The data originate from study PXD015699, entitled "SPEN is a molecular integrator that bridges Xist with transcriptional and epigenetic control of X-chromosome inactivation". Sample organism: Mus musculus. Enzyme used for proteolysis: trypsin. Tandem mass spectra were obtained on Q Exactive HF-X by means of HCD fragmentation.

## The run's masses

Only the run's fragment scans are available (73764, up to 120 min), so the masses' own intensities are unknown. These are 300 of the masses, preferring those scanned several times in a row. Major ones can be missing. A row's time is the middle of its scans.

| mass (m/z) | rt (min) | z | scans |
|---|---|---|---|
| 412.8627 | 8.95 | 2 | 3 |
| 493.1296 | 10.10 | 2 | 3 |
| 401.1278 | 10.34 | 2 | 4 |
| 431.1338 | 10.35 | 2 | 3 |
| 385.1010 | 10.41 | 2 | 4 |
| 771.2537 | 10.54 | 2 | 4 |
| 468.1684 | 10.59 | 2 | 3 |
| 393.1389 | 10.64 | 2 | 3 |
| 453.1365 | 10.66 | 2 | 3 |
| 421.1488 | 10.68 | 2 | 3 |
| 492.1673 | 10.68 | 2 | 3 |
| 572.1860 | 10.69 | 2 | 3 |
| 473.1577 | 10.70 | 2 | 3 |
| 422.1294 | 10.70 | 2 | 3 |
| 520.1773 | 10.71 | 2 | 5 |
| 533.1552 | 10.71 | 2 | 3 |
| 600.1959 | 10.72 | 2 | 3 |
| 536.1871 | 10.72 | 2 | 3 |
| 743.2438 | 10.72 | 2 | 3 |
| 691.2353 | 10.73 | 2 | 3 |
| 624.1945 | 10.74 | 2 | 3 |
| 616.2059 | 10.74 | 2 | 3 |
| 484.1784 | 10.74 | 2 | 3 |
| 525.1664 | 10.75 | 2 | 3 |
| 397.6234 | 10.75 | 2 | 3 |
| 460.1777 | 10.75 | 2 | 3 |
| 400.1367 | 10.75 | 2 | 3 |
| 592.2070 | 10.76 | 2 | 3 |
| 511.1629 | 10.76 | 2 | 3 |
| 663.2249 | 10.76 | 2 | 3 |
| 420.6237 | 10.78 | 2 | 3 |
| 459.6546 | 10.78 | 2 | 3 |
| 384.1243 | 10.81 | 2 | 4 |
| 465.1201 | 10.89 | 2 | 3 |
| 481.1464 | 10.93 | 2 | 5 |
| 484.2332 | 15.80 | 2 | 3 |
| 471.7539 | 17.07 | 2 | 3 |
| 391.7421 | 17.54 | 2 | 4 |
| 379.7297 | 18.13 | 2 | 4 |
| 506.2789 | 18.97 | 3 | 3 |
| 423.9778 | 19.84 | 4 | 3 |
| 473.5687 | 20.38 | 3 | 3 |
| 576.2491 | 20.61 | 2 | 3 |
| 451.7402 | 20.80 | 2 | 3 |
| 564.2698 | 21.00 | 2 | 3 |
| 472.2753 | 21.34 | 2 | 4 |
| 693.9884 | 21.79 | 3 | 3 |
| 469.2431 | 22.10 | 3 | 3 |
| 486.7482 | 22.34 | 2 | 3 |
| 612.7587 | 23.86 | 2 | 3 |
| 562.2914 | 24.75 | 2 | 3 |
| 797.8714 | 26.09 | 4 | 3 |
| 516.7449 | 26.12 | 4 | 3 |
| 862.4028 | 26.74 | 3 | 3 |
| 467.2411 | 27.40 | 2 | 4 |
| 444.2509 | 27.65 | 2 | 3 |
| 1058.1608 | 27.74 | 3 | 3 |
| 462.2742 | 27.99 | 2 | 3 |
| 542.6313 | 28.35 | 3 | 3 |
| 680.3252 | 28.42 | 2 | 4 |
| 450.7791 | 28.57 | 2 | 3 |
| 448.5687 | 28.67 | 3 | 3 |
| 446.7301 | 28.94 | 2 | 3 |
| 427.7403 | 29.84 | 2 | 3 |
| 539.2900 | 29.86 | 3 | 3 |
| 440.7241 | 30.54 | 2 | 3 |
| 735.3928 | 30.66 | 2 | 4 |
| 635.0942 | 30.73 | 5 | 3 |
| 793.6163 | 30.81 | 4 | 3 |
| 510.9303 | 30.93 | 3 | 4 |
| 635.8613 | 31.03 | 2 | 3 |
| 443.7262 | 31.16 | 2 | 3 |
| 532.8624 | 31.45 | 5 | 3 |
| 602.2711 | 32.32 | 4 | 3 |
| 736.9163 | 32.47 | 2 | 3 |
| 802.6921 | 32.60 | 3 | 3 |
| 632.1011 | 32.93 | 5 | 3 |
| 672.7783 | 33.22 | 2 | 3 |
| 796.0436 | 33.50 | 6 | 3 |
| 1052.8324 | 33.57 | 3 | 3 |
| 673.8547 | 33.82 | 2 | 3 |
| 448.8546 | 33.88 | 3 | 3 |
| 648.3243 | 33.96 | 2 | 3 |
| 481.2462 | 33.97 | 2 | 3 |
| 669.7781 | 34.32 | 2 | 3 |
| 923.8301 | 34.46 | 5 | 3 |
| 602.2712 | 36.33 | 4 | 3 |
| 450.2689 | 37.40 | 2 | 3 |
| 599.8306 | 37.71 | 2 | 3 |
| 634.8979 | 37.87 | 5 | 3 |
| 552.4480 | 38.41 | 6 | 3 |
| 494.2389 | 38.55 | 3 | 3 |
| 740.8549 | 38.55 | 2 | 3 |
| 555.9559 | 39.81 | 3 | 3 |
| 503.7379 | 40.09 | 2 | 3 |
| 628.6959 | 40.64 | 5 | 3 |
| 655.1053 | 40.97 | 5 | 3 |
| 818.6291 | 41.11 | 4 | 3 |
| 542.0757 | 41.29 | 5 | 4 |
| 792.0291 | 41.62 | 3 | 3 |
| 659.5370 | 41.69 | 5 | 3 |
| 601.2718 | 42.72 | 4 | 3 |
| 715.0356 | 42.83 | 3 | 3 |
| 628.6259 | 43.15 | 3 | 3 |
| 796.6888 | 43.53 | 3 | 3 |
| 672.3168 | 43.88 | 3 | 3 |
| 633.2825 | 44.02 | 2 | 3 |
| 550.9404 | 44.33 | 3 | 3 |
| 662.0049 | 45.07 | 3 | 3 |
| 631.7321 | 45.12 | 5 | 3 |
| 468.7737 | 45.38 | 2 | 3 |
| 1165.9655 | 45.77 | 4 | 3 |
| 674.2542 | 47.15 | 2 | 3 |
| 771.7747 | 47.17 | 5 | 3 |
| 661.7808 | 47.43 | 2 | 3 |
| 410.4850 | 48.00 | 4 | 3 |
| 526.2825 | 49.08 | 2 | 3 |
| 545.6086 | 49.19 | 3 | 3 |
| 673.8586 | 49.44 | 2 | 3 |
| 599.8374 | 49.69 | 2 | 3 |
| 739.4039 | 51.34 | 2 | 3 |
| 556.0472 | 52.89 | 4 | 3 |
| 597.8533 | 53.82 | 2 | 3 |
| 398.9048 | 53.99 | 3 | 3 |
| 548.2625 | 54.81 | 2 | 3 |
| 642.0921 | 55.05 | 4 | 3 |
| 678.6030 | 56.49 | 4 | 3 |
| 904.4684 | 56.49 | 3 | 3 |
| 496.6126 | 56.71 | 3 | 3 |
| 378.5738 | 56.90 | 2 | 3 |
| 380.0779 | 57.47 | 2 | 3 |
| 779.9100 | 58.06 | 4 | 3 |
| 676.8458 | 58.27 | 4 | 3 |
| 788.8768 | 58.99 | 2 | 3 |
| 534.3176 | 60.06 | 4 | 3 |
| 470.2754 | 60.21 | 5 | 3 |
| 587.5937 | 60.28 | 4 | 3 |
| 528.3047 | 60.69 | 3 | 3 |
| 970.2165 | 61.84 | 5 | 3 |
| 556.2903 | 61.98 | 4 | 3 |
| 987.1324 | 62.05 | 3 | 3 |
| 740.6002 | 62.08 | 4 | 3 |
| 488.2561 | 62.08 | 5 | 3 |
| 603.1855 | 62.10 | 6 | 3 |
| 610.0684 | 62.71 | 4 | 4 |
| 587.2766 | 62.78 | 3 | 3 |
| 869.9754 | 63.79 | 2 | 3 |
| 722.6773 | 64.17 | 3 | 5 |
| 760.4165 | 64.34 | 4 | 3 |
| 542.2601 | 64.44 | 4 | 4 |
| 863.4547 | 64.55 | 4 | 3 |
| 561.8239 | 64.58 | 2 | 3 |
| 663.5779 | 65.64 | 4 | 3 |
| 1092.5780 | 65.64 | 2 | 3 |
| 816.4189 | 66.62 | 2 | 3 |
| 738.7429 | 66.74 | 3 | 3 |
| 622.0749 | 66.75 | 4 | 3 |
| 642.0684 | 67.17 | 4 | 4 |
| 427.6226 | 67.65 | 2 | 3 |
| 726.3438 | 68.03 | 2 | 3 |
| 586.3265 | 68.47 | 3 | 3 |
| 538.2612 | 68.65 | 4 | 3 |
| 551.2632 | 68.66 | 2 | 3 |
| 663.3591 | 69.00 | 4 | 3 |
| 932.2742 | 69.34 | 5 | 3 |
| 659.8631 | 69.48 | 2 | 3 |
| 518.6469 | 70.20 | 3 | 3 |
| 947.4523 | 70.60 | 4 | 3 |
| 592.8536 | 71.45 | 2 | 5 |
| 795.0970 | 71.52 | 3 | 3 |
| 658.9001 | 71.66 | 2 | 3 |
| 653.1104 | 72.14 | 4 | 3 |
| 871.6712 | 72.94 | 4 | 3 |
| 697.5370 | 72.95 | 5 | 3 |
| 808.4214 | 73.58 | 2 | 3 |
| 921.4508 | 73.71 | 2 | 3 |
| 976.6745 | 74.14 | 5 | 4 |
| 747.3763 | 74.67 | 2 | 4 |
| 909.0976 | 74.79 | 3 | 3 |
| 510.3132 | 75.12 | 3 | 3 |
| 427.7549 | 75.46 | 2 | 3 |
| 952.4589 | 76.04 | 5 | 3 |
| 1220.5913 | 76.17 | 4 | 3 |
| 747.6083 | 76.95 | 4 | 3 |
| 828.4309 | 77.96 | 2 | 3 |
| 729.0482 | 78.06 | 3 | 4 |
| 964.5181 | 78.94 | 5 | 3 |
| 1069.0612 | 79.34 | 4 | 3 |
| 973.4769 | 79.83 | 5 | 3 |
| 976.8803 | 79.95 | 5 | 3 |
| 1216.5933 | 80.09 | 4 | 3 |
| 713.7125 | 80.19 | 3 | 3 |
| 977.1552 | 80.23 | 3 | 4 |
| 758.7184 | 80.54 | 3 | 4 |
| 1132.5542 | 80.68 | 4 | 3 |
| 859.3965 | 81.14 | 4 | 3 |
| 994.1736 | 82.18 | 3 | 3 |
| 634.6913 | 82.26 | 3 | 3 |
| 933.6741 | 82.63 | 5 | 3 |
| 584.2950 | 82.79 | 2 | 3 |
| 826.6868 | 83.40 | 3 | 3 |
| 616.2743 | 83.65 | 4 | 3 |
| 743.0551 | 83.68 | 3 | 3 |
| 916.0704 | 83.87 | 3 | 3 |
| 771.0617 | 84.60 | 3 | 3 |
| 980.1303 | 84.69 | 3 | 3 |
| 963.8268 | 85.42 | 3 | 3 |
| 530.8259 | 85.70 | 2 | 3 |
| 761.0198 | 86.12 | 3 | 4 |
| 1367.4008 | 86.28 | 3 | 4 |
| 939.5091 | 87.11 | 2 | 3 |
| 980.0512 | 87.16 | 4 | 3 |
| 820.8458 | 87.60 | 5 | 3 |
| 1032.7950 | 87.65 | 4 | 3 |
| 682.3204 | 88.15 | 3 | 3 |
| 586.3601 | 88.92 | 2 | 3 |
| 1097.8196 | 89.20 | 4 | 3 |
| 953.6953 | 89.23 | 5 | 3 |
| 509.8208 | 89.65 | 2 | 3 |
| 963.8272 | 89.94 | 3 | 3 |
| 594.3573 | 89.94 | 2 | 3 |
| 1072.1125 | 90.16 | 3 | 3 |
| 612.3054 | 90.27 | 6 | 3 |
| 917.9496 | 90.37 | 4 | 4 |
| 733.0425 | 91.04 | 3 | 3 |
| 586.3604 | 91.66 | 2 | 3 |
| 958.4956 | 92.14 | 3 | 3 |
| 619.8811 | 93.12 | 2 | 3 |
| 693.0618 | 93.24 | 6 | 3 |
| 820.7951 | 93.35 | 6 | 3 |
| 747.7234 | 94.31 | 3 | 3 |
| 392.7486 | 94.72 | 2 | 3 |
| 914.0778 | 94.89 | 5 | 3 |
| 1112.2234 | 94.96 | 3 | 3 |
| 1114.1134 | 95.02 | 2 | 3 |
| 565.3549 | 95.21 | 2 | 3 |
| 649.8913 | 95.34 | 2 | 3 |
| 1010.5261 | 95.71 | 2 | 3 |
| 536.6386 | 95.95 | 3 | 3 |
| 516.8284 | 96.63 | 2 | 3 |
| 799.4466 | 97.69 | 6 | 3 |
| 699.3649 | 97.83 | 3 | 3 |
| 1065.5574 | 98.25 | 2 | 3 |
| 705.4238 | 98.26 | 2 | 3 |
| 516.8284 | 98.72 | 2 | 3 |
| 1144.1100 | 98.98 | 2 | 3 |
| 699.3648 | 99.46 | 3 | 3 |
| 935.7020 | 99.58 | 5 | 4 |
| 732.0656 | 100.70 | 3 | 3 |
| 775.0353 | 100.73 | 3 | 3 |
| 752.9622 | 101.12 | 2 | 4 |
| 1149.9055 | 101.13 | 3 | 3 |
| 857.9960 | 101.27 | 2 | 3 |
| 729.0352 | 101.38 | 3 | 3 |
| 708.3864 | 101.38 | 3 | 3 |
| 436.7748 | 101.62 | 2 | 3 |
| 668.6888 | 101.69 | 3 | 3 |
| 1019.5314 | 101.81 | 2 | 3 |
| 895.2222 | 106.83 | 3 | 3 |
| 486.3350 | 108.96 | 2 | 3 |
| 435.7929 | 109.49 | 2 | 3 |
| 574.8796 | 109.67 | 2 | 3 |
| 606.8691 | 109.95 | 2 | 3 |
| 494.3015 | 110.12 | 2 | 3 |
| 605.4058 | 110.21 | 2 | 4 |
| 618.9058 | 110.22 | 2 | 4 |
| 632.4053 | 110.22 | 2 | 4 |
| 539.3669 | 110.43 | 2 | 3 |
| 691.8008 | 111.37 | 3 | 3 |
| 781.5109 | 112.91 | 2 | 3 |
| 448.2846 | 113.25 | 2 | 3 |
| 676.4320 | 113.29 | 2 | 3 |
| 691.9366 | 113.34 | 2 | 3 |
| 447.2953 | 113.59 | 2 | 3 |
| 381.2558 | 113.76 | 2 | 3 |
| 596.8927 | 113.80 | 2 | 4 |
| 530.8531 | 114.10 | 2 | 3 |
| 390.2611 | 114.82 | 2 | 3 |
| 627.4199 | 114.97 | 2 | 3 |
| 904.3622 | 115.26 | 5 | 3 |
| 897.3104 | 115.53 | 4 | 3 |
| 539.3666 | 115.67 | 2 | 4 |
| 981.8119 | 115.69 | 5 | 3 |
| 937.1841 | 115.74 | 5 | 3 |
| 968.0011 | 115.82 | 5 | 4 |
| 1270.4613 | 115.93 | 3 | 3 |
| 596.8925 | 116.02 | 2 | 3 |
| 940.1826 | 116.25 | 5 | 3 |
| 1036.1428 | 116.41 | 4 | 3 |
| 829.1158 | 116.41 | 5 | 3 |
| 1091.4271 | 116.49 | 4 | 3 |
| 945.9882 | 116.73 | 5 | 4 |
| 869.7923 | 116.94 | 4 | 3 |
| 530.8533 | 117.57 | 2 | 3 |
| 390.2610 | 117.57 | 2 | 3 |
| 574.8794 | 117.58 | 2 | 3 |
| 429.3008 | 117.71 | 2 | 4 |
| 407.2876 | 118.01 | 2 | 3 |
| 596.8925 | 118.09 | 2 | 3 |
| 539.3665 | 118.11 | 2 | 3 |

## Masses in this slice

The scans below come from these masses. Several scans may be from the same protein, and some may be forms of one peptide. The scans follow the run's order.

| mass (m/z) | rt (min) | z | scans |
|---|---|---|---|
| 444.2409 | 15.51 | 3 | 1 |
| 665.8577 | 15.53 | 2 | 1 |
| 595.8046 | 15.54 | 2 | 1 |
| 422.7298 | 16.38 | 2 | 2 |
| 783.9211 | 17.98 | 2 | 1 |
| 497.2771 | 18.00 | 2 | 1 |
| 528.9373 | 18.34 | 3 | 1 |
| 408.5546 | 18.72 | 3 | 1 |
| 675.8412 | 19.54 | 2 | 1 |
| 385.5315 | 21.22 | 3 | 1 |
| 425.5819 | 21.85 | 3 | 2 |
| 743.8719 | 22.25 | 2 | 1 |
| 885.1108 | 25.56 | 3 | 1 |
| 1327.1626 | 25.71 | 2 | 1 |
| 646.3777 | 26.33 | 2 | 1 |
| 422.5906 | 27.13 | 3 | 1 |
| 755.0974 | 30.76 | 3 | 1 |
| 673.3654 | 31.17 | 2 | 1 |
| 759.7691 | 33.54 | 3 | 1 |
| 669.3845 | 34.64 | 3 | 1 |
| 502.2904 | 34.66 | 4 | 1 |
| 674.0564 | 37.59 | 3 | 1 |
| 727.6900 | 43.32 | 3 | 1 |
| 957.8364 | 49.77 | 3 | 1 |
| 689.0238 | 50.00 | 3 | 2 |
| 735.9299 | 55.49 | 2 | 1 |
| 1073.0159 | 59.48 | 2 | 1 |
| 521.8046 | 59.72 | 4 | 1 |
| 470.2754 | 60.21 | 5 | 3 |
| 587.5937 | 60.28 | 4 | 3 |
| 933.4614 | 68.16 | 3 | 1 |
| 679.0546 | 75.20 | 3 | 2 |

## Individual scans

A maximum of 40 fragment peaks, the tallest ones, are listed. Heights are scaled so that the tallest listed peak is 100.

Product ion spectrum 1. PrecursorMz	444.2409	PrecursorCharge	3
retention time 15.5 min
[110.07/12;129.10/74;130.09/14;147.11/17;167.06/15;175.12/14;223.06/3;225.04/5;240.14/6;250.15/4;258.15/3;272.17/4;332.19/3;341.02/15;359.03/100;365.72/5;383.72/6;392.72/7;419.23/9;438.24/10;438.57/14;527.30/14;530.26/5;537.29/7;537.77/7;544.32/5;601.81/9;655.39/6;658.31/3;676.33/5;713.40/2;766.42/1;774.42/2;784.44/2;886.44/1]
First choice: AAREVKEQSGQK [0.99]
From: Treacle protein (Tcof1, O08784)
What each peak is:
y1-H2O 129.10
y1 147.11
prec-NH3 3+ 438.57
y1-NH3 130.09
b5 527.30
prec-H2O 3+ 438.24
y4 419.23
b7 2+ 392.72
b6 655.39
b7-H2O 2+ 383.72
y6 676.33
y5-NH3 530.26
y3 332.19
y2-NH3 258.15
y6-H2O 658.31
b7 784.44
b7-H2O 766.42

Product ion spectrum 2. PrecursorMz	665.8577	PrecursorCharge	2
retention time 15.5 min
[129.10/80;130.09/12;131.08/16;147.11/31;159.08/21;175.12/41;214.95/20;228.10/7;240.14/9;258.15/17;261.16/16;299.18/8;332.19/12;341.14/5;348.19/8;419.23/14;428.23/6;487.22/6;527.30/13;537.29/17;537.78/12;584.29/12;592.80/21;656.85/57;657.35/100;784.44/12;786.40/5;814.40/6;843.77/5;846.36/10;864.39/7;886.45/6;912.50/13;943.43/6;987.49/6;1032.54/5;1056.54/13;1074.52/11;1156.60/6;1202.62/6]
Same neutral mass as scan 1, in a different charge state and at about the same time. The peaks in common include scan 1's b5, b7, y1, y3 and y4.
First choice: AAREVKEQSGQK [0.99]
From: Treacle protein (Tcof1, O08784)
What each peak is:
prec-NH3 2+ 657.35
y1-H2O 129.10
prec-H2O 2+ 656.85
y1 147.11
b11 2+ 592.80
y2-NH3 258.15
y4 419.23
b8 912.50
b5 527.30
b10 1056.54
y1-NH3 130.09
y3 332.19
b7 784.44
b11-NH3 2+ 584.29
b3 299.18
b4 428.23
y9 1032.54
y7-H2O 786.40

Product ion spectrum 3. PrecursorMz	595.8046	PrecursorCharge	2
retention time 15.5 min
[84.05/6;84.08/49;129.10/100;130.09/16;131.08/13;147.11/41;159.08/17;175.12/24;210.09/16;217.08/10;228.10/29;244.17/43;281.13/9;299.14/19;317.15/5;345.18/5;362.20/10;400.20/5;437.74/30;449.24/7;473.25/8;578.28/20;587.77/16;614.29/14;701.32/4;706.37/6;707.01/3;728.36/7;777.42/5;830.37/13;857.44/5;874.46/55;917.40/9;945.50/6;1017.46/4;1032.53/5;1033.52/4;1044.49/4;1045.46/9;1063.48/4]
First choice: GTSAPAKESSQK [0.99]
From: Treacle protein (Tcof1, O08784)
What each peak is:
y1-H2O 129.10
y8 874.46
K-NH3 immonium 84.08
y1 147.11
y8 2+ 437.74
b3-H2O 228.10
y5 578.28
b4-H2O 299.14
b2 159.08
y1-NH3 130.09
a2 131.08
internal ES 217.08
y3 362.20
y9 2+ 473.25
y4 449.24
y9 945.50
E-H2O immonium 84.05
y6 706.37
y10 1032.53
y8-NH3 857.44
y3-NH3 345.18
y7 777.42
b4 317.15
b11 1044.49

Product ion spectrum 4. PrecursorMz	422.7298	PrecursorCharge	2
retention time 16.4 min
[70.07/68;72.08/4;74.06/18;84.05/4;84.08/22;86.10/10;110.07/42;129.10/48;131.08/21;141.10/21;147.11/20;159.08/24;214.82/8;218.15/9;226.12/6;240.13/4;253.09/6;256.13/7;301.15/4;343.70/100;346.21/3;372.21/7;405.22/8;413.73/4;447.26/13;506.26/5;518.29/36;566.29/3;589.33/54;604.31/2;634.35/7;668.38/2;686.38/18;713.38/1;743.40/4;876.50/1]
First choice: TGPAATQAK [0.99]
From: Treacle protein (Tcof1, O08784)
What each peak is:
y7 2+ 343.70
P immonium 70.07
y6 589.33
y1-H2O 129.10
y5 518.29
b2 159.08
K-NH3 immonium 84.08
a2 131.08
y1 147.11
a1 74.06
y7 686.38
y4 447.26
y2 218.15
b3 256.13
y8 2+ 372.21
internal GPA 226.12
internal ATQ 301.15
Q-NH3 immonium 84.05
prec-H2O 2+ 413.73
internal PAA 240.13
y8 743.40
y3 346.21
y7-H2O 668.38

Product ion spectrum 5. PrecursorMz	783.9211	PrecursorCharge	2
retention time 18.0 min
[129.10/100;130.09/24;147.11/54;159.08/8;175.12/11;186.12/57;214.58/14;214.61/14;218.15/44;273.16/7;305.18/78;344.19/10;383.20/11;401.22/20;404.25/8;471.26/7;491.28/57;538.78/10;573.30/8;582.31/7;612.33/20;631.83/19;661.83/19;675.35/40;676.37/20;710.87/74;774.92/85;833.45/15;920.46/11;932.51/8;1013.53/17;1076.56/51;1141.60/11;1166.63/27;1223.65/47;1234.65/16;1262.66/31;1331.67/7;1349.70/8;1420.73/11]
First choice: ASGKGPHVRADSVSAK [0.99]
From: Treacle protein (Tcof1, O08784)
What each peak is:
y1-H2O 129.10
prec-H2O 2+ 774.92
y3 305.18
b15 2+ 710.87
y5 491.28
internal GK 186.12
y1 147.11
b11 1076.56
y12 1223.65
y2 218.15
b14 2+ 675.35
b13 1262.66
y11 1166.63
y1-NH3 130.09
y12 2+ 612.33
b5 401.22
b13 2+ 631.83
y8 833.45
b15 1420.73
b5-H2O 383.20
b4 344.19
b11 2+ 538.78
y4 404.25
b2 159.08
b14 1349.70
y9 932.51
b12-H2O 2+ 573.30
b14-H2O 1331.67
internal SGK 273.16

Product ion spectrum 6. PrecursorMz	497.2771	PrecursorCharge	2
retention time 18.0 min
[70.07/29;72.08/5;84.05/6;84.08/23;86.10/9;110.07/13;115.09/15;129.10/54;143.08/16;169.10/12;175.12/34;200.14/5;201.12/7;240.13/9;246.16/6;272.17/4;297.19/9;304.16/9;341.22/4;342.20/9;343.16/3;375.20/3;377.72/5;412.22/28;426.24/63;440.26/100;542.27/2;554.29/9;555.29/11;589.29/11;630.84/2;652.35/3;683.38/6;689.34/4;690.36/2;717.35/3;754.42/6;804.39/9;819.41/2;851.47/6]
First choice: AAPAKDPPAR [0.99]
From: Treacle protein (Tcof1, O08784)
What each peak is:
y4 440.26
y8 2+ 426.24
y1 175.12
P immonium 70.07
internal PAKD 412.22
K-NH3 immonium 84.08
b2 143.08
a2 115.09
internal AP 169.10
y5 555.29
y6 2+ 342.20
internal PAK 297.19
b6 554.29
b3 240.13
y6 683.38
y7 754.42
y2 246.16
y8 851.47
internal AK 200.14
y7 2+ 377.72

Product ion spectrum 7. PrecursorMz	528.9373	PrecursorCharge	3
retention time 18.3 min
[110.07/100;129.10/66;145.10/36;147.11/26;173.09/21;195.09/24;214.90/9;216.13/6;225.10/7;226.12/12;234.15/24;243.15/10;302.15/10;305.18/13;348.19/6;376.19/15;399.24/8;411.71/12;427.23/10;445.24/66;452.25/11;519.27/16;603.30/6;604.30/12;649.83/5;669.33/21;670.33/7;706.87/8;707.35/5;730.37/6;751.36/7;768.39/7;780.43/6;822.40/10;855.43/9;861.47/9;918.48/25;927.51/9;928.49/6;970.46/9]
First choice: TANKTVN[Deamidated]SVSHPGSGK [0.95]
From: Treacle protein (Tcof1, O08784)
What each peak is:
H immonium 110.07
y5 445.24
y1-H2O 129.10
a2 145.10
y1 147.11
y7 669.33
b2 173.09
y8-NH3 2+ 376.19
internal NK 243.15
y5-H2O 427.23
y10 970.46
y9 855.43
y14 2+ 706.87
internal SH 225.10
y4 348.19
b7 730.37
y13 2+ 649.83

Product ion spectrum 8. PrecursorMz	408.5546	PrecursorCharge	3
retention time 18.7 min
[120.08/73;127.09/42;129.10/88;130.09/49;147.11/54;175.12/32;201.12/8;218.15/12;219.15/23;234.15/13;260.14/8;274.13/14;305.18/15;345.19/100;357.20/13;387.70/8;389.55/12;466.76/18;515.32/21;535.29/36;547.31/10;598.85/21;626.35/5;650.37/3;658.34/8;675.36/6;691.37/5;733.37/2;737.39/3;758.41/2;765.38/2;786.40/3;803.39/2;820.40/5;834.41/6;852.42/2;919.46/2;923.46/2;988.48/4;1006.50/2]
Relative to scan 5, this peptide measures about 343.19 Da lighter. The peaks in common include that scan's y1, y2 and y3. Moved by the same mass: that scan's b11 to 733.37 (b7 here), b13 to 919.46 (b9 here), b14 to 1006.50 (b10 here).
First choice: GPHVRADSVSAK [0.99]
From: Treacle protein (Tcof1, O08784)
What each peak is:
y1-H2O 129.10
y1 147.11
y1-NH3 130.09
a2 127.09
y10 2+ 535.29
y9 2+ 466.76
y3 305.18
b3-H2O 274.13
y10 3+ 357.20
y11 3+ 389.55
y2 218.15
b5 547.31
y2-NH3 201.12
b8 820.40
b10-H2O 988.48
b7 733.37
b8-NH3 803.39
b10 1006.50
b9 919.46

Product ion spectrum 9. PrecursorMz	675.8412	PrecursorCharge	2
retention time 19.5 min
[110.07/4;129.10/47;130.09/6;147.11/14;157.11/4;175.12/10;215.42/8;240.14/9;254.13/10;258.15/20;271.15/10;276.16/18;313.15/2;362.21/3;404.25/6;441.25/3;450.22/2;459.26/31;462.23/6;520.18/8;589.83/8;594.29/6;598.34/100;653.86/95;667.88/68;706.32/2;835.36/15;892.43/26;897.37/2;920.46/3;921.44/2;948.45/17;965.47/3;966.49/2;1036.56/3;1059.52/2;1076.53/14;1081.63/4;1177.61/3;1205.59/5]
First choice: SAHRLDPDPSQK [0.90]
From: Treacle protein (Tcof1, O08784)
What each peak is:
y1-H2O 129.10
y4 459.26
b8 892.43
y2-NH3 258.15
y1 147.11
y1-NH3 130.09
H immonium 110.07
y3 362.21
y4-H2O 441.25
internal PSQ 313.15

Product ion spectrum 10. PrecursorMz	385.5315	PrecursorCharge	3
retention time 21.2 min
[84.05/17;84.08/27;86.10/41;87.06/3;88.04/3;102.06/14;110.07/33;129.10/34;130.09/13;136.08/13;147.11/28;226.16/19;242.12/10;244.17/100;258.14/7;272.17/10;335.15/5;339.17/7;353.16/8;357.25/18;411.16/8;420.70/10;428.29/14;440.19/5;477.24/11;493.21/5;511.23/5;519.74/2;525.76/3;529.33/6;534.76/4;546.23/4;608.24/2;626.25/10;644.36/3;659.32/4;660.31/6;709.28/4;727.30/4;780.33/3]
First choice: SQHSADTALPK [0.99]
From: a variant or close relative of Treacle protein (Tcof1, O08784)
What each peak is:
y2 244.17
L/I immonium 86.10
y1-H2O 129.10
H immonium 110.07
y1 147.11
K-NH3 immonium 84.08
y2-H2O 226.16
y3 357.25
Q-NH3 immonium 84.05
y4 428.29
y1-NH3 130.09
b6 626.25
b3 353.16
internal HSAD 411.16
y5 529.33
b4 440.19
b3-H2O 335.15
b5-H2O 493.21
b5 511.23
b7-H2O 709.28
b7 727.30
D immonium 88.04
b8-H2O 780.33
y6 644.36
y10-NH3 2+ 525.76
b6-H2O 608.24

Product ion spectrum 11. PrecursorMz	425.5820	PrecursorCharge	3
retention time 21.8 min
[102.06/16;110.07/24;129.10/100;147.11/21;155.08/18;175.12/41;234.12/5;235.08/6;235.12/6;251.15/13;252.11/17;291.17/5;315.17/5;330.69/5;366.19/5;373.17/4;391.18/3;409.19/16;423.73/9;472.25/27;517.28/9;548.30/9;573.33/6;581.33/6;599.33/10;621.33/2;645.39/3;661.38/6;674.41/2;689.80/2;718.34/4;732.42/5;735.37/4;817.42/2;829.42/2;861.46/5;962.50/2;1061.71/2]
First choice: LKATEAIKESGK [0.99]
From: Treacle protein (Tcof1, O08784)
What each peak is:
y1-H2O 129.10
y1 147.11
E immonium 102.06
y5 548.30
y10 2+ 517.28
y11 2+ 581.33
y6 661.38
y8 861.46
y3 291.17
y7 732.42

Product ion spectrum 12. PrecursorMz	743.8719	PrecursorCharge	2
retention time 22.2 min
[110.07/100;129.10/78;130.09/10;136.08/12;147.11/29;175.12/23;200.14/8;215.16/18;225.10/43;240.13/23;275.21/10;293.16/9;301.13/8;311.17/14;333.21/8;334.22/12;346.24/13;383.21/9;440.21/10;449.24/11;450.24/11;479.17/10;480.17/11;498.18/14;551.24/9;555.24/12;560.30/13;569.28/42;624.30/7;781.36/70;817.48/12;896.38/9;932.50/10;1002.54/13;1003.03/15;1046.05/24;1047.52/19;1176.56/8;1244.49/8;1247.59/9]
First choice: [Gln->pyro-Glu]-QKAEDDETLQAKK [0.99]
From: Treacle protein (Tcof1, O08784)
What each peak is:
y1-H2O 129.10
y1 147.11
b2 240.13
y9 1047.52
b3 311.17
y3 346.24
y7 817.48
b5 555.24
b4 440.21
y2 275.21
y8 932.50
y1-NH3 130.09
y11 1247.59
b3-H2O 293.16
y10 1176.56
y11 2+ 624.30

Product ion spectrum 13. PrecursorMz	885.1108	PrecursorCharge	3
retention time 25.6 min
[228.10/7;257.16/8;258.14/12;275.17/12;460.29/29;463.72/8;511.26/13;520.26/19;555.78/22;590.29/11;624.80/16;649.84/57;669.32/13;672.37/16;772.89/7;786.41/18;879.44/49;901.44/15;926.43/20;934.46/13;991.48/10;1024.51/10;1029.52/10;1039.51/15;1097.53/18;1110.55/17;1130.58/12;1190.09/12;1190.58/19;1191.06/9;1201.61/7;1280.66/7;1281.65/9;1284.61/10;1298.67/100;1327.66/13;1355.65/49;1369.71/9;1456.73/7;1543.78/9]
First choice: ATPRPDSNSLASSAPATKDNPDGKQK [0.99]
From: Treacle protein (Tcof1, O08784)
What each peak is:
y12 1298.67
y12 2+ 649.84
prec-NH3 3+ 879.44
b14 1355.65
y4 460.29
b11 2+ 555.78
b9 926.43
b10 2+ 520.26
y7 786.41
b22 2+ 1097.53
b11 1110.55
y6 672.37
y8 901.44
b10 1039.51
a14 1327.66
b10-H2O 2+ 511.26
b19 2+ 934.46
b14-H2O 2+ 669.32
y10 1130.58
y2 275.17
y2-NH3 258.14
b24 2+ 1190.09
b12-H2O 2+ 590.29
y9 1029.52
b13 1284.61
b20 2+ 991.48
y15 1543.78
y13 1369.71
y12-NH3 1281.65
y2-H2O 257.16
b9 2+ 463.72
y11 1201.61
y12-H2O 1280.66
y14 1456.73

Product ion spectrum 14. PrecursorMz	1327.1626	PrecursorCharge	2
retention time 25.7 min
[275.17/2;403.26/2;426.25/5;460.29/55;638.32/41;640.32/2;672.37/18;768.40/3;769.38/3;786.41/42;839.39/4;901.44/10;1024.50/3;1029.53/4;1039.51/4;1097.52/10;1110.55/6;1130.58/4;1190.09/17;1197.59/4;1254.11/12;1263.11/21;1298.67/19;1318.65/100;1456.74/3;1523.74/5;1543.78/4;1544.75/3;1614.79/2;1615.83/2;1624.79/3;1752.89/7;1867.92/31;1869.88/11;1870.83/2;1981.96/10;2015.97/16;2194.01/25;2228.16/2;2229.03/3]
Same neutral mass as scan 13, at another charge and at about the same time. Recurring here: that scan's y6, y7, y8, y9, y10, y12, y14 and y15.
First choice: ATPRPDSNSLASSAPATKDNPDGKQK [0.99]
From: Treacle protein (Tcof1, O08784)
What each peak is:
prec-NH3 2+ 1318.65
y4 460.29
y7 786.41
b6 638.32
b19 1867.92
b22 2194.01
y12 1298.67
y6 672.37
b24 2+ 1190.09
y20 2015.97
b25 2+ 1254.11
y8 901.44
b22 2+ 1097.52
b20 1981.96
b18 1752.89
b11 1110.55
b4 426.25
b16 1523.74
y9 1029.53
b10 1039.51
y10 1130.58
b8 839.39
y15 1543.78
b12 1197.59
b17 1624.79
y14 1456.74
y7-NH3 769.38
y7-H2O 768.40
y16 1614.79
y2 275.17
y3 403.26

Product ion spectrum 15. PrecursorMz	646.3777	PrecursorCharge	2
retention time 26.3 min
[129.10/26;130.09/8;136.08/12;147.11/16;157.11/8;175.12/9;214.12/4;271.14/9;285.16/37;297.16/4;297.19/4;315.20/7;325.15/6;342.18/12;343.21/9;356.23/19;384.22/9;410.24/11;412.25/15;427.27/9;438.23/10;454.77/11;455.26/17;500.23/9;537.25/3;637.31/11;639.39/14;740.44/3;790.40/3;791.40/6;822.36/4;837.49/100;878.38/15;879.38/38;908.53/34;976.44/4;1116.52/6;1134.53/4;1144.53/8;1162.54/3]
First choice: LGNVAPTPAKPAR [0.99]
From: Treacle protein (Tcof1, O08784)
What each peak is:
y8 837.49
b3 285.16
y9 908.53
b5 455.26
y6 639.39
internal GNVA 342.18
y8-H2O 2+ 410.24
y9 2+ 454.77
b5-NH3 438.23
y1 175.12
internal GNV 271.14
a5 427.27
b4 384.22
y3 343.21
y1-H2O 157.11
internal NV 214.12
internal PAK 297.19
y7 740.44
Further peaks fit a co-eluting peptide: RPMDGTYGPPAK/2 at m/z 645.32, with y1 147.11, y3 315.20, y4 412.25, b4 500.23, y8 790.40, b8 878.38

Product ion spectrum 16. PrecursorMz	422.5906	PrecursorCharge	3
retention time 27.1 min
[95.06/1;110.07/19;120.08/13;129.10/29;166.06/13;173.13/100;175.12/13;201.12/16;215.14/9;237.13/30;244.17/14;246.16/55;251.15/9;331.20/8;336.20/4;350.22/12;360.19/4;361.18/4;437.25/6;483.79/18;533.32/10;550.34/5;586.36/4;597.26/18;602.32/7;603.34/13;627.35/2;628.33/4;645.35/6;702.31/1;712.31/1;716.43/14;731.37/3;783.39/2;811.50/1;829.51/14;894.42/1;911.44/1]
First choice: TVVHLLSGKSPK [0.99]
From: Treacle protein (Tcof1, O08784)
What each peak is:
a2 173.13
internal VH 237.13
y1-H2O 129.10
H immonium 110.07
y9 2+ 483.79
b2 201.12
y2 244.17
y8 829.51
y7 716.43
y6 603.34
internal VHL 350.22
y10 2+ 533.32
internal HL 251.15
y3 331.20
b4 437.25
b5 550.34
internal VVH 336.20
internal SGKS 360.19
y8-H2O 811.50

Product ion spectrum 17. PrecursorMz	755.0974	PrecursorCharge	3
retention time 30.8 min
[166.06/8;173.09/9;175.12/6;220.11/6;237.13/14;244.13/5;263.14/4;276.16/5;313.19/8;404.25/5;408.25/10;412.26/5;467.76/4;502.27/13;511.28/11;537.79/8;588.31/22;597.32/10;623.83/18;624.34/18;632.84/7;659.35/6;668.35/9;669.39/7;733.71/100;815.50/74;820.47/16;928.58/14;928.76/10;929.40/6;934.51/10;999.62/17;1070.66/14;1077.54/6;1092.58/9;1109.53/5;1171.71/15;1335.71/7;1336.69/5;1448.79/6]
First choice: ATPRPTPVNSATAALPSKVKEK [0.99]
From: Treacle protein (Tcof1, O08784)
What each peak is:
y7 815.50
b12-H2O 2+ 588.31
b13-H2O 2+ isotope 624.34
b13-H2O 2+ 623.83
y9 999.62
b8 820.47
y11 1171.71
y10 1070.66
y8 928.58
b10-H2O 2+ 502.27
b10 2+ 511.28
y7 2+ 408.25
b12 2+ 597.32
b9 934.51
b14 2+ 668.35
b2 173.09
b11 1092.58
internal PSK 313.19
b11-H2O 2+ 537.79
b13 2+ 632.84
b14 1335.71
b15 1448.79
b14-H2O 2+ 659.35
internal PSKV 412.26
y3 404.25
internal ATA 244.13
y2 276.16
b9 2+ 467.76

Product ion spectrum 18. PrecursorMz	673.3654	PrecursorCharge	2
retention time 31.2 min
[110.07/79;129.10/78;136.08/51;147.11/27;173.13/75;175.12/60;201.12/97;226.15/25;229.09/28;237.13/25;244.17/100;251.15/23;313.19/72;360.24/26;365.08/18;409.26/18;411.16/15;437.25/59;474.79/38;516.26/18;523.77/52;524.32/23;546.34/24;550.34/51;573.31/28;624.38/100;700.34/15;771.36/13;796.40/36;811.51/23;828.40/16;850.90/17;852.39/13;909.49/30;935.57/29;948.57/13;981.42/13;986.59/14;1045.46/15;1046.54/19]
Compared with scan 16, the neutral mass is about 79.97 Da heavier. Recurring here: scan 16's b2, b4, b5 and y2. Moved by the same mass, divided by the ion's charge: scan 16's y3 to 411.16, y7 to 796.40, y8 to 909.49, y9 2+ to 523.77, y10 2+ to 573.31.
First choice: TVVHLLSGKS[Phospho]PK [0.98]
From: Treacle protein (Tcof1, O08784)
What each peak is:
prec-H3PO4 2+ 624.38
y2 244.17
b2 201.12
H immonium 110.07
y1-H2O 129.10
a2 173.13
y3-H3PO4 313.19
b4 437.25
y9 2+ 523.77
b5 550.34
y9-H3PO4 2+ 474.79
y7 796.40
y8 909.49
b9 935.57
y10 2+ 573.31
y1 147.11
y2-H2O 226.15
internal HL 251.15
y8-H3PO4 811.51
y10-H3PO4 2+ 524.32
y9 1046.54
a4 409.26
y3 411.16

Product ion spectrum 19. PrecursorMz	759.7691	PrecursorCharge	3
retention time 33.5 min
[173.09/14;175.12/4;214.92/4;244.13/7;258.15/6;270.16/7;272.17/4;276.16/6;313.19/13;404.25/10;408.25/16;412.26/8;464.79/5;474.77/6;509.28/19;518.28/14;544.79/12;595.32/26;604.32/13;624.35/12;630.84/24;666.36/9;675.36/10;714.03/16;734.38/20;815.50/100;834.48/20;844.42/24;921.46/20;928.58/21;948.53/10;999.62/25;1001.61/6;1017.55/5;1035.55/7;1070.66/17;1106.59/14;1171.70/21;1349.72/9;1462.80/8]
First choice: ATPR[Methyl]PTPVNSATAALPSKVKEK [0.45] / another sequence or form [0.55]
From: Treacle protein (Tcof1, O08784), if the peptide is right
What each peak is:
y7 815.50
b12-H2O 2+ 595.32
y9 999.62
b13-H2O 2+ 630.84
y8 928.58
y11 1171.70
b8 834.48
b10-H2O 2+ 509.28
y10 1070.66
y7 2+ 408.25
b10 2+ 518.28
b11 1106.59
b2 173.09
internal PSK 313.19
b12 2+ 604.32
b11-H2O 2+ 544.79
b14 2+ 675.36
b9 948.53
y3 404.25
b14 1349.72
b14-H2O 2+ 666.36
b15 1462.80
internal PSKV 412.26
b10 1035.55
internal ATA 244.13
y2-H2O 258.15
y2 276.16
b9 2+ 474.77
y8 2+ 464.79
b10-H2O 1017.55

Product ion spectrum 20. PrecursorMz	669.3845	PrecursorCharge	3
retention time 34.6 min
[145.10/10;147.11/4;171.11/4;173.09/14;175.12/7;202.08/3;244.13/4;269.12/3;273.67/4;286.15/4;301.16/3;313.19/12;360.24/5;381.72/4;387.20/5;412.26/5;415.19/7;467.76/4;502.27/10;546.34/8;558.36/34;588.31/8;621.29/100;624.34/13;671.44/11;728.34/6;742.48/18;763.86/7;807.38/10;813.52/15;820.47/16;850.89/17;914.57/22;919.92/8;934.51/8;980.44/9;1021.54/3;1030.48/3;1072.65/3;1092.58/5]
Against scan 17, the neutral mass is about 257.14 Da lighter. Shared peaks include that scan's b2, b8, b9, b9 2+ and b11. Shifted by that mass: scan 17's y3 to 147.11 (y1 here), y7 to 558.36 (y5 here), y8 to 671.44 (y6 here), y9 to 742.48 (y7 here), y10 to 813.52 (y8 here).
First choice: ATPRPTPVNSATAALPSKVK [0.99]
From: Treacle protein (Tcof1, O08784)
What each peak is:
y5 558.36
y9 914.57
y7 742.48
b8 820.47
y8 813.52
b2 173.09
b6 624.34
internal PSK 313.19
y6 671.44
b10-H2O 2+ 502.27
a2 145.10
b12-H2O 2+ 588.31
b9 934.51
internal PSKV 412.26
b11 1092.58
internal ATA 244.13
b9 2+ 467.76
y1 147.11
b10 1021.54
internal NS 202.08

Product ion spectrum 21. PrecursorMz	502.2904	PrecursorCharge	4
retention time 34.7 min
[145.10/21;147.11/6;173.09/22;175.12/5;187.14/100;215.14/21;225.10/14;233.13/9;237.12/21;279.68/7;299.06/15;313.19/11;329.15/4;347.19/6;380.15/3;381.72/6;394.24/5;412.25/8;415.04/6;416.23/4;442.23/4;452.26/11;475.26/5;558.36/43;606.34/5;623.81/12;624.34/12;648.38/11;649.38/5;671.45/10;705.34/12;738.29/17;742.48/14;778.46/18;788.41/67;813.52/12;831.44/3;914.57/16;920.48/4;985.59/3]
Same neutral mass as scan 20, at another charge and at about the same time. Recurring here: that scan's b2, y1, y5, y6, y7, y8 and y9.
First choice: ATPRPTPVNSATAALPSKVK [0.90]
From: Treacle protein (Tcof1, O08784)
What each peak is:
y5 558.36
b2 173.09
a2 145.10
y9 914.57
y7 742.48
y8 813.52
internal TPRP 452.26
internal PSK 313.19
internal PRPTPV 648.38
y6 671.45
internal PSKV 412.25
y5 2+ 279.68
y1 147.11
b6-H2O 606.34
y10 985.59

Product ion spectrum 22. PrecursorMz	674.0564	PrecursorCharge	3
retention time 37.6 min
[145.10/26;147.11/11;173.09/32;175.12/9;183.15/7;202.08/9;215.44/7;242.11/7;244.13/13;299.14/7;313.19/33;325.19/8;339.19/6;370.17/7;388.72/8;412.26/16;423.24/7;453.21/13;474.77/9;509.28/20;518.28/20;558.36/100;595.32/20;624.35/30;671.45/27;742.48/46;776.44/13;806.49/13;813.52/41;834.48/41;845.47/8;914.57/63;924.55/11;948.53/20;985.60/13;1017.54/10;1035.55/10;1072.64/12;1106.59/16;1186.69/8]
Against scan 21, this peptide measures about 14.01 Da heavier. Recurring here: that scan's b2, y1, y5, y6, y7, y8, y9 and y10.
First choice: ATPR[Methyl]PTPVNSATAALPSKVK [0.55] / another sequence or form [0.45]
From: Treacle protein (Tcof1, O08784), if the peptide is right
What each peak is:
y5 558.36
y9 914.57
y7 742.48
b8 834.48
y8 813.52
internal PSK 313.19
b2 173.09
y6 671.45
a2 145.10
b12-H2O 2+ 595.32
b10 2+ 518.28
b10-H2O 2+ 509.28
b9 948.53
b11 1106.59
internal PSKV 412.26
y10 985.60
a8 806.49
internal ATA 244.13
y11 1072.64
y1 147.11
y18 2+ 924.55
b10 1035.55
b10-H2O 1017.54
internal NS 202.08
b9 2+ 474.77
y12 1186.69
b4-NH3 423.24

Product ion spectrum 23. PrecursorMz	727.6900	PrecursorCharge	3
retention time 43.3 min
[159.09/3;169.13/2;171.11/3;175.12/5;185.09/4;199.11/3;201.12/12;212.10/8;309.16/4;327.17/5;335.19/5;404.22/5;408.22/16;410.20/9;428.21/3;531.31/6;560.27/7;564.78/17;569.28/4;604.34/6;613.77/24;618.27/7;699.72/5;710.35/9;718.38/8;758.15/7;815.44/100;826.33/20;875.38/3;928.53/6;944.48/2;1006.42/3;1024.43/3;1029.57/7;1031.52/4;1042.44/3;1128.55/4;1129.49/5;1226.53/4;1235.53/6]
First choice: KSTSSS[Phospho]PAPTQTLPNSITQR [0.65] / KSTSS[Phospho]SPAPTQTLPNSITQR [0.15] / KSTS[Phospho]SSPAPTQTLPNSITQR [0.10]
Localization is not certain.
From: Treacle protein (Tcof1, O08784)
What each peak is for the leading candidate:
y7 815.44
b8 826.33
y7 2+ 408.22
internal SI 201.12
internal PN 212.10
y6 718.38
y9 1029.57
b6-H3PO4 560.27
b12-H2O 2+ 618.27
y8 928.53
y5 604.34
b12-H2O 1235.53
internal PTQ 327.17
y3 404.22
y1 175.12
internal PTQ-H2O 309.16
internal PTQT 428.21
b10-H2O 1006.42
b10 1024.43
b2-NH3 199.11

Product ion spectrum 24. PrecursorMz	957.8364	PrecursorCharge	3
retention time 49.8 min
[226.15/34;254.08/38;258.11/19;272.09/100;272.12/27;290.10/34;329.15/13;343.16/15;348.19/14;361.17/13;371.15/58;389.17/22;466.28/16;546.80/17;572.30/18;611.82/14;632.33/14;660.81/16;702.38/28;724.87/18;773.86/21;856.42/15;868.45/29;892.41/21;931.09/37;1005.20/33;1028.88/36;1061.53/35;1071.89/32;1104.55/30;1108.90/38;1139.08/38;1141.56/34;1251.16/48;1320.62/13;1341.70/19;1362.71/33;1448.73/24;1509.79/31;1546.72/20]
First choice: SPPVSVNRNSGPAVPAPTPEGVQAVNTTK [0.60] / another sequence or form [0.40]
From: a variant or close relative of Treacle protein (Tcof1, O08784), if the peptide is right
What each peak is:
b14 1362.71
y15 1509.79
y13 1341.70
y11 2+ 572.30
b13 2+ 632.33

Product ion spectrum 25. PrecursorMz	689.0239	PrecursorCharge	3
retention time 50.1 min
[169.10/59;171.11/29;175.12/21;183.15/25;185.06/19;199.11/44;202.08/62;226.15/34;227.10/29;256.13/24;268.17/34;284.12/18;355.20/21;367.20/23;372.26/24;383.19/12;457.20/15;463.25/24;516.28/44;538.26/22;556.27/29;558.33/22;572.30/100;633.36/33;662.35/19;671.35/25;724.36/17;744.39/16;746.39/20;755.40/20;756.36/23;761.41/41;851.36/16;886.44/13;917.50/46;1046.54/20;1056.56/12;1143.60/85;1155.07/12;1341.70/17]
First choice: NSSPAVPAPTPEGVQAVNTTK [0.99]
From: Treacle protein (Tcof1, O08784)
What each peak is:
y11 2+ 572.30
y11 1143.60
b2 202.08
internal PA 169.10
y9 917.50
internal PT 199.11
y7 761.41
internal PAV 268.17
y6 633.36
internal PE 227.10
internal AV 171.11
b6 556.27
y13 2+ 671.35
y4 463.25
internal SPA 256.13
internal PAPT 367.20
b6-H2O 538.26
internal SPAV 355.20
y15-H2O 2+ 746.39
y10 1046.54
y15 2+ 755.40
y13-H2O 2+ 662.35
b2-NH3 185.06
internal PEG 284.12
b8 724.36
y13 1341.70
y7-NH3 744.39
b5 457.20
internal PEGV 383.19

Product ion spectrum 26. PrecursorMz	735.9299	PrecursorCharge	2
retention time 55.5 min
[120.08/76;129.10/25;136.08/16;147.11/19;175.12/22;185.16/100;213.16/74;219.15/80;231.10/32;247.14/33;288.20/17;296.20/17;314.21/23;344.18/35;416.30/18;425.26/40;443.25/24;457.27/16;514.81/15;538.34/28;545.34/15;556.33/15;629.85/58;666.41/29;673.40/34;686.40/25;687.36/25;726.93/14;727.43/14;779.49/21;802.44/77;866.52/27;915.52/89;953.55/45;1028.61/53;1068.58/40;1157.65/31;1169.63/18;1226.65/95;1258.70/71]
First choice: VLTELLEQERLK [0.99]
From: Treacle protein (Tcof1, O08784)
What each peak is:
a2 185.16
y7 915.52
y6 802.44
b2 213.16
y10 1258.70
y10 2+ 629.85
y8 1028.61
internal LTE 344.18
y5 673.40
internal TE 231.10
y9 1157.65
y11 2+ 686.40
y1-H2O 129.10
b4 443.25
b3 314.21
y1 147.11
y3 416.30
b3-H2O 296.20
internal LTEL 457.27
b5 556.33
y4 545.34
y8 2+ 514.81
prec-H2O 2+ isotope 727.43
prec-H2O 2+ 726.93
Further peaks fit a co-eluting peptide: VFGTDSSLQIHLR/2 at m/z 736.90, with y1 175.12, b2 247.14, y2 288.20, y3 425.26, y5 666.41, y6 779.49, y7 866.52, y8 953.55, y9 1068.58, y10 1169.63, y11 1226.65

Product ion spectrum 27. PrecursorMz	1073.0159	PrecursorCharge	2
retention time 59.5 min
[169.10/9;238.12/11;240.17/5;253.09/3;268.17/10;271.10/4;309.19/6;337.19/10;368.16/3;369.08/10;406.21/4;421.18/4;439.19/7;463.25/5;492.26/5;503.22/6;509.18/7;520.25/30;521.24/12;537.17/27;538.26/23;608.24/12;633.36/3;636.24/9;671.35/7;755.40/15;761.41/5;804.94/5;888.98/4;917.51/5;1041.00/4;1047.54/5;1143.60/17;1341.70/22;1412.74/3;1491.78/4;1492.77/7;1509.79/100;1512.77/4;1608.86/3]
Against scan 25, this peptide measures about 79.97 Da heavier. The peaks in common include that scan's y4, y6, y7, y9, y11, y13, y13 2+ and y15 2+. Shifted by that mass: scan 25's b5 to 537.17, b6 to 636.24.
First choice: NSS[Phospho]PAVPAPTPEGVQAVNTTK [0.80] / NS[Phospho]SPAVPAPTPEGVQAVNTTK [0.15]
Localization is not certain.
From: Treacle protein (Tcof1, O08784)
What each peak is for the leading candidate:
y15 1509.79
b5 537.17
b6-H3PO4 538.26
y13 1341.70
y11 1143.60
y15 2+ 755.40
a6 608.24
b3 369.08
internal PAV 268.17
internal PA 169.10
b6 636.24
y13 2+ 671.35
b5-H3PO4 439.19
y15-NH3 1492.77
a5 509.18
y4 463.25
y16 2+ 804.94
y9 917.51
y7 761.41
b3-H3PO4 271.10
y18 2+ 888.98
y15-H2O 1491.78
y14 1412.74
y16 1608.86
b4-H3PO4 368.16
y6 633.36

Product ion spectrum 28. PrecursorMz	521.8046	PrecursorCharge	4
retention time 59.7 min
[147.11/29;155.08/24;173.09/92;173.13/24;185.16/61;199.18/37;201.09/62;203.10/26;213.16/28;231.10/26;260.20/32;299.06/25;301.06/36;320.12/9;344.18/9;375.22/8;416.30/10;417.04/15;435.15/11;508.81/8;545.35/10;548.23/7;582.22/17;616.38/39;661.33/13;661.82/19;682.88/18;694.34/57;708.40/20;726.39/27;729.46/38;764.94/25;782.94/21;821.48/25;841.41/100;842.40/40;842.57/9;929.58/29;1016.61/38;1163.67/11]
Against scan 26, this peptide measures about 613.34 Da heavier. Recurring here: that scan's b2 and y1. Moved by the same mass, divided by the ion's charge: scan 26's y8 2+ to 821.48 (y14 2+ here).
First choice: VLTELLEQERLKATEAIK [0.90]
From: Treacle protein (Tcof1, O08784)
What each peak is:
a2 185.16
y2 260.20
y1 147.11
b2 213.16
y13 2+ 764.94
y14 2+ 821.48
y12 2+ 708.40
Further peaks fit a co-eluting peptide: ISSNFSSIIAEKLR/3 at m/z 522.30, with y3 416.30, y5 616.38, y6 729.46, y8 929.58, y9 1016.61, y10 1163.67

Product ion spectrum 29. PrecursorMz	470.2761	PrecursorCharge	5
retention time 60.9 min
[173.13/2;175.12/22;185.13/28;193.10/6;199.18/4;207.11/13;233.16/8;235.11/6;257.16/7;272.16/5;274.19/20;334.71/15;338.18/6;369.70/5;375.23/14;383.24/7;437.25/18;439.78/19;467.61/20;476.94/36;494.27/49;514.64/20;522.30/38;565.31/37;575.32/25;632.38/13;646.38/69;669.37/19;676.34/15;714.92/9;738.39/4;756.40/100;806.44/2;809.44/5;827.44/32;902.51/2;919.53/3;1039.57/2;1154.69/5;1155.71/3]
First choice: RRELLPLIYHHLLQAGYVR [0.99]
From: Treacle protein (Tcof1, O08784)
What each peak is:
b10 2+ 646.38
y4 494.27
y5 565.31
b11 3+ 476.94
y1 175.12
b12 3+ 514.64
y2 274.19
b7 2+ 439.78
y3 437.25
y6-NH3 676.34
b5 2+ 334.71
b11 2+ 714.92
b6 2+ 383.24
y2-NH3 257.16
y8 919.53
y9-NH3 1039.57
y8-NH3 902.51

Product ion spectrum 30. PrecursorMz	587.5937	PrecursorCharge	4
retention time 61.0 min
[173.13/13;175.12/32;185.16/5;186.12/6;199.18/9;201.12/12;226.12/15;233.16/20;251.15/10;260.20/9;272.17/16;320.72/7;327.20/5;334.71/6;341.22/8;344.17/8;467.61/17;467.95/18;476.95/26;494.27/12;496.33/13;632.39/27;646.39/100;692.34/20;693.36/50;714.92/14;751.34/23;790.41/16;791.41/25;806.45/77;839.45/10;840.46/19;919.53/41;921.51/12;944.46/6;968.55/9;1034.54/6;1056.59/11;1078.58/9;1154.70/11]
The same neutral mass as scan 29, at another charge and at about the same time. Shared peaks include scan 29's b5 2+, b10 2+, b11 2+, b11 3+, y1, y4 and y8.
First choice: RRELLPLIYHHLLQAGYVR [0.99]
From: Treacle protein (Tcof1, O08784)
What each peak is:
b10 2+ 646.39
y7 806.45
y6 693.36
y8 919.53
y1 175.12
b11 3+ 476.95
b11 2+ 714.92
b8 2+ 496.33
y4 494.27
y9 1056.59
b9 1154.70
internal HL 251.15
b5 2+ 334.71

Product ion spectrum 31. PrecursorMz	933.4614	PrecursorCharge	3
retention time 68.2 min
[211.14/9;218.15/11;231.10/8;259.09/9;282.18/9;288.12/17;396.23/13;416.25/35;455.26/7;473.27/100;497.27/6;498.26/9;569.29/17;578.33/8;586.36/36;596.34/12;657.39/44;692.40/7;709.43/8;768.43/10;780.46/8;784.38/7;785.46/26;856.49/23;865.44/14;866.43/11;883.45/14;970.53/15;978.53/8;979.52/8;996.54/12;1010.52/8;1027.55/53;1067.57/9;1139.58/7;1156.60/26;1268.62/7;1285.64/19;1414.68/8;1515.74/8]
First choice: SAEPLANTVLASETEEEGNAQALGPTAK [0.99]
From: Treacle protein (Tcof1, O08784)
What each peak is:
y5 473.27
y11 1027.55
y7 657.39
y6 586.36
y4 416.25
y12 1156.60
y8 785.46
y9 856.49
y13 1285.64
b3 288.12
b6 569.29
y10 970.53
b9 883.45
b9-H2O 865.44
internal PLAN 396.23
b10 996.54
internal PLANTV 596.34
b9-NH3 866.43
y2 218.15
y8-NH3 768.43
b11 1067.57
internal PL 211.14
internal PLA 282.18
internal EE 259.09
b5 498.26
y14 1414.68
b10-H2O 978.53
y15 1515.74
internal ET 231.10
y11-NH3 1010.52
b10-NH3 979.52
b8 784.38
y5-H2O 455.26
y12-NH3 1139.58
y13-NH3 1268.62
internal PLANT 497.27

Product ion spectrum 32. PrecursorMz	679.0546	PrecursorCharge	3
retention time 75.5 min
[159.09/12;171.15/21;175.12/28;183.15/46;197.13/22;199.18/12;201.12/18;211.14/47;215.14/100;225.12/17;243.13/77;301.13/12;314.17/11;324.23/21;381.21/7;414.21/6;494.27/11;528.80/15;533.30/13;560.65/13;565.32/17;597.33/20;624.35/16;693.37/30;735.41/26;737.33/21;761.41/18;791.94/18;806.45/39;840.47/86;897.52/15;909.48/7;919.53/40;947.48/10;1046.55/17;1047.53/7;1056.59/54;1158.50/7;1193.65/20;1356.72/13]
Against scan 29, the neutral mass is about 312.20 Da lighter. Recurring here: scan 29's y1, y4 and y8.
First choice: ELLPLIYHHLLQAGYVR [0.99]
From: Treacle protein (Tcof1, O08784)
What each peak is:
a2 215.14
y14 2+ 840.47
b2 243.13
y9 1056.59
internal LP 211.14
internal LP-CO 183.15
y8 919.53
y7 806.45
y6 693.37
y1 175.12
y12 2+ 735.41
internal LLP 324.23
y10 2+ 597.33
y10 1193.65
internal PLIYHH 761.41
y13 2+ 791.94
b2-H2O 225.12
internal PLIYH 624.35
y9 2+ 528.80
y14 3+ 560.65
y11 1356.72
internal YH 301.13
y4 494.27
internal IYH 414.21

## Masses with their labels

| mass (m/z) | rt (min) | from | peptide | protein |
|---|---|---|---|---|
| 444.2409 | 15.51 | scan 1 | AAREVKEQSGQK | Tcof1 |
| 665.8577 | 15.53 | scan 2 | AAREVKEQSGQK | Tcof1 |
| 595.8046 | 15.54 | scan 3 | GTSAPAKESSQK | Tcof1 |
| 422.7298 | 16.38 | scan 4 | TGPAATQAK | Tcof1 |
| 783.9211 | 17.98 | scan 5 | ASGKGPHVRADSVSAK | Tcof1 |
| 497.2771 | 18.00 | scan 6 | AAPAKDPPAR | Tcof1 |
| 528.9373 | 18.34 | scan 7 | TANKTVN[Deamidated]SVSHPGSGK | Tcof1 |
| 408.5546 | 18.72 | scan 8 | GPHVRADSVSAK | Tcof1 |
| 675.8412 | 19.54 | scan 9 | SAHRLDPDPSQK | Tcof1 |
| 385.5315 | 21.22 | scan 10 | SQHSADTALPK | a variant or close relative of Tcof1 |
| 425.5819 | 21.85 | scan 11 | LKATEAIKESGK | Tcof1 |
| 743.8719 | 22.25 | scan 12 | [Gln->pyro-Glu]-QKAEDDETLQAKK | Tcof1 |
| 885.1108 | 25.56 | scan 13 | ATPRPDSNSLASSAPATKDNPDGKQK | Tcof1 |
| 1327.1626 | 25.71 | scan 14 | ATPRPDSNSLASSAPATKDNPDGKQK | Tcof1 |
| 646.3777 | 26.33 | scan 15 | LGNVAPTPAKPAR | Tcof1 |
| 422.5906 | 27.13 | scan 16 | TVVHLLSGKSPK | Tcof1 |
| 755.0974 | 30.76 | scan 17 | ATPRPTPVNSATAALPSKVKEK | Tcof1 |
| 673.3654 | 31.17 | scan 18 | TVVHLLSGKS[Phospho]PK | Tcof1 |
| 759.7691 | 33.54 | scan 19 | ATPR[Methyl]PTPVNSATAALPSKVKEK (only a guess) | Tcof1, if the peptide is right |
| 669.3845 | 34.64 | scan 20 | ATPRPTPVNSATAALPSKVK | Tcof1 |
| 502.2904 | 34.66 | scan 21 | ATPRPTPVNSATAALPSKVK | Tcof1 |
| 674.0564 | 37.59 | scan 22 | ATPR[Methyl]PTPVNSATAALPSKVK (uncertain) | Tcof1, if the peptide is right |
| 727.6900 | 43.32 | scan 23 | KSTSSS[Phospho]PAPTQTLPNSITQR (site uncertain) | Tcof1 |
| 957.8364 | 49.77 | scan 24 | SPPVSVNRNSGPAVPAPTPEGVQAVNTTK (uncertain) | a variant or close relative of Tcof1, if the peptide is right |
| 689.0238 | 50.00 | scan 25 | NSSPAVPAPTPEGVQAVNTTK | Tcof1 |
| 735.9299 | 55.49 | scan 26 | VLTELLEQERLK | Tcof1 |
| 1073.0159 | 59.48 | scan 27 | NSS[Phospho]PAVPAPTPEGVQAVNTTK (site uncertain) | Tcof1 |
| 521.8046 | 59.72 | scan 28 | VLTELLEQERLKATEAIK | Tcof1 |
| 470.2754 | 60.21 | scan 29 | RRELLPLIYHHLLQAGYVR | Tcof1 |
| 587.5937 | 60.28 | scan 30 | RRELLPLIYHHLLQAGYVR | Tcof1 |
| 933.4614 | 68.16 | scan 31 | SAEPLANTVLASETEEEGNAQALGPTAK | Tcof1 |
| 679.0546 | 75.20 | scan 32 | ELLPLIYHHLLQAGYVR | Tcof1 |

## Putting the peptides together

- Scans 1, 2, 3, 4, 5, 6, 7, 8, 9, 10, 11, 12, 13, 14, 15, 16, 17, 18, 20, 21, 23, 25, 26, 27, 28, 29, 30, 31 and 32: 23 peptides of Treacle protein (Tcof1, O08784) or of its close relatives. Scans 19, 22 and 24 may belong here too.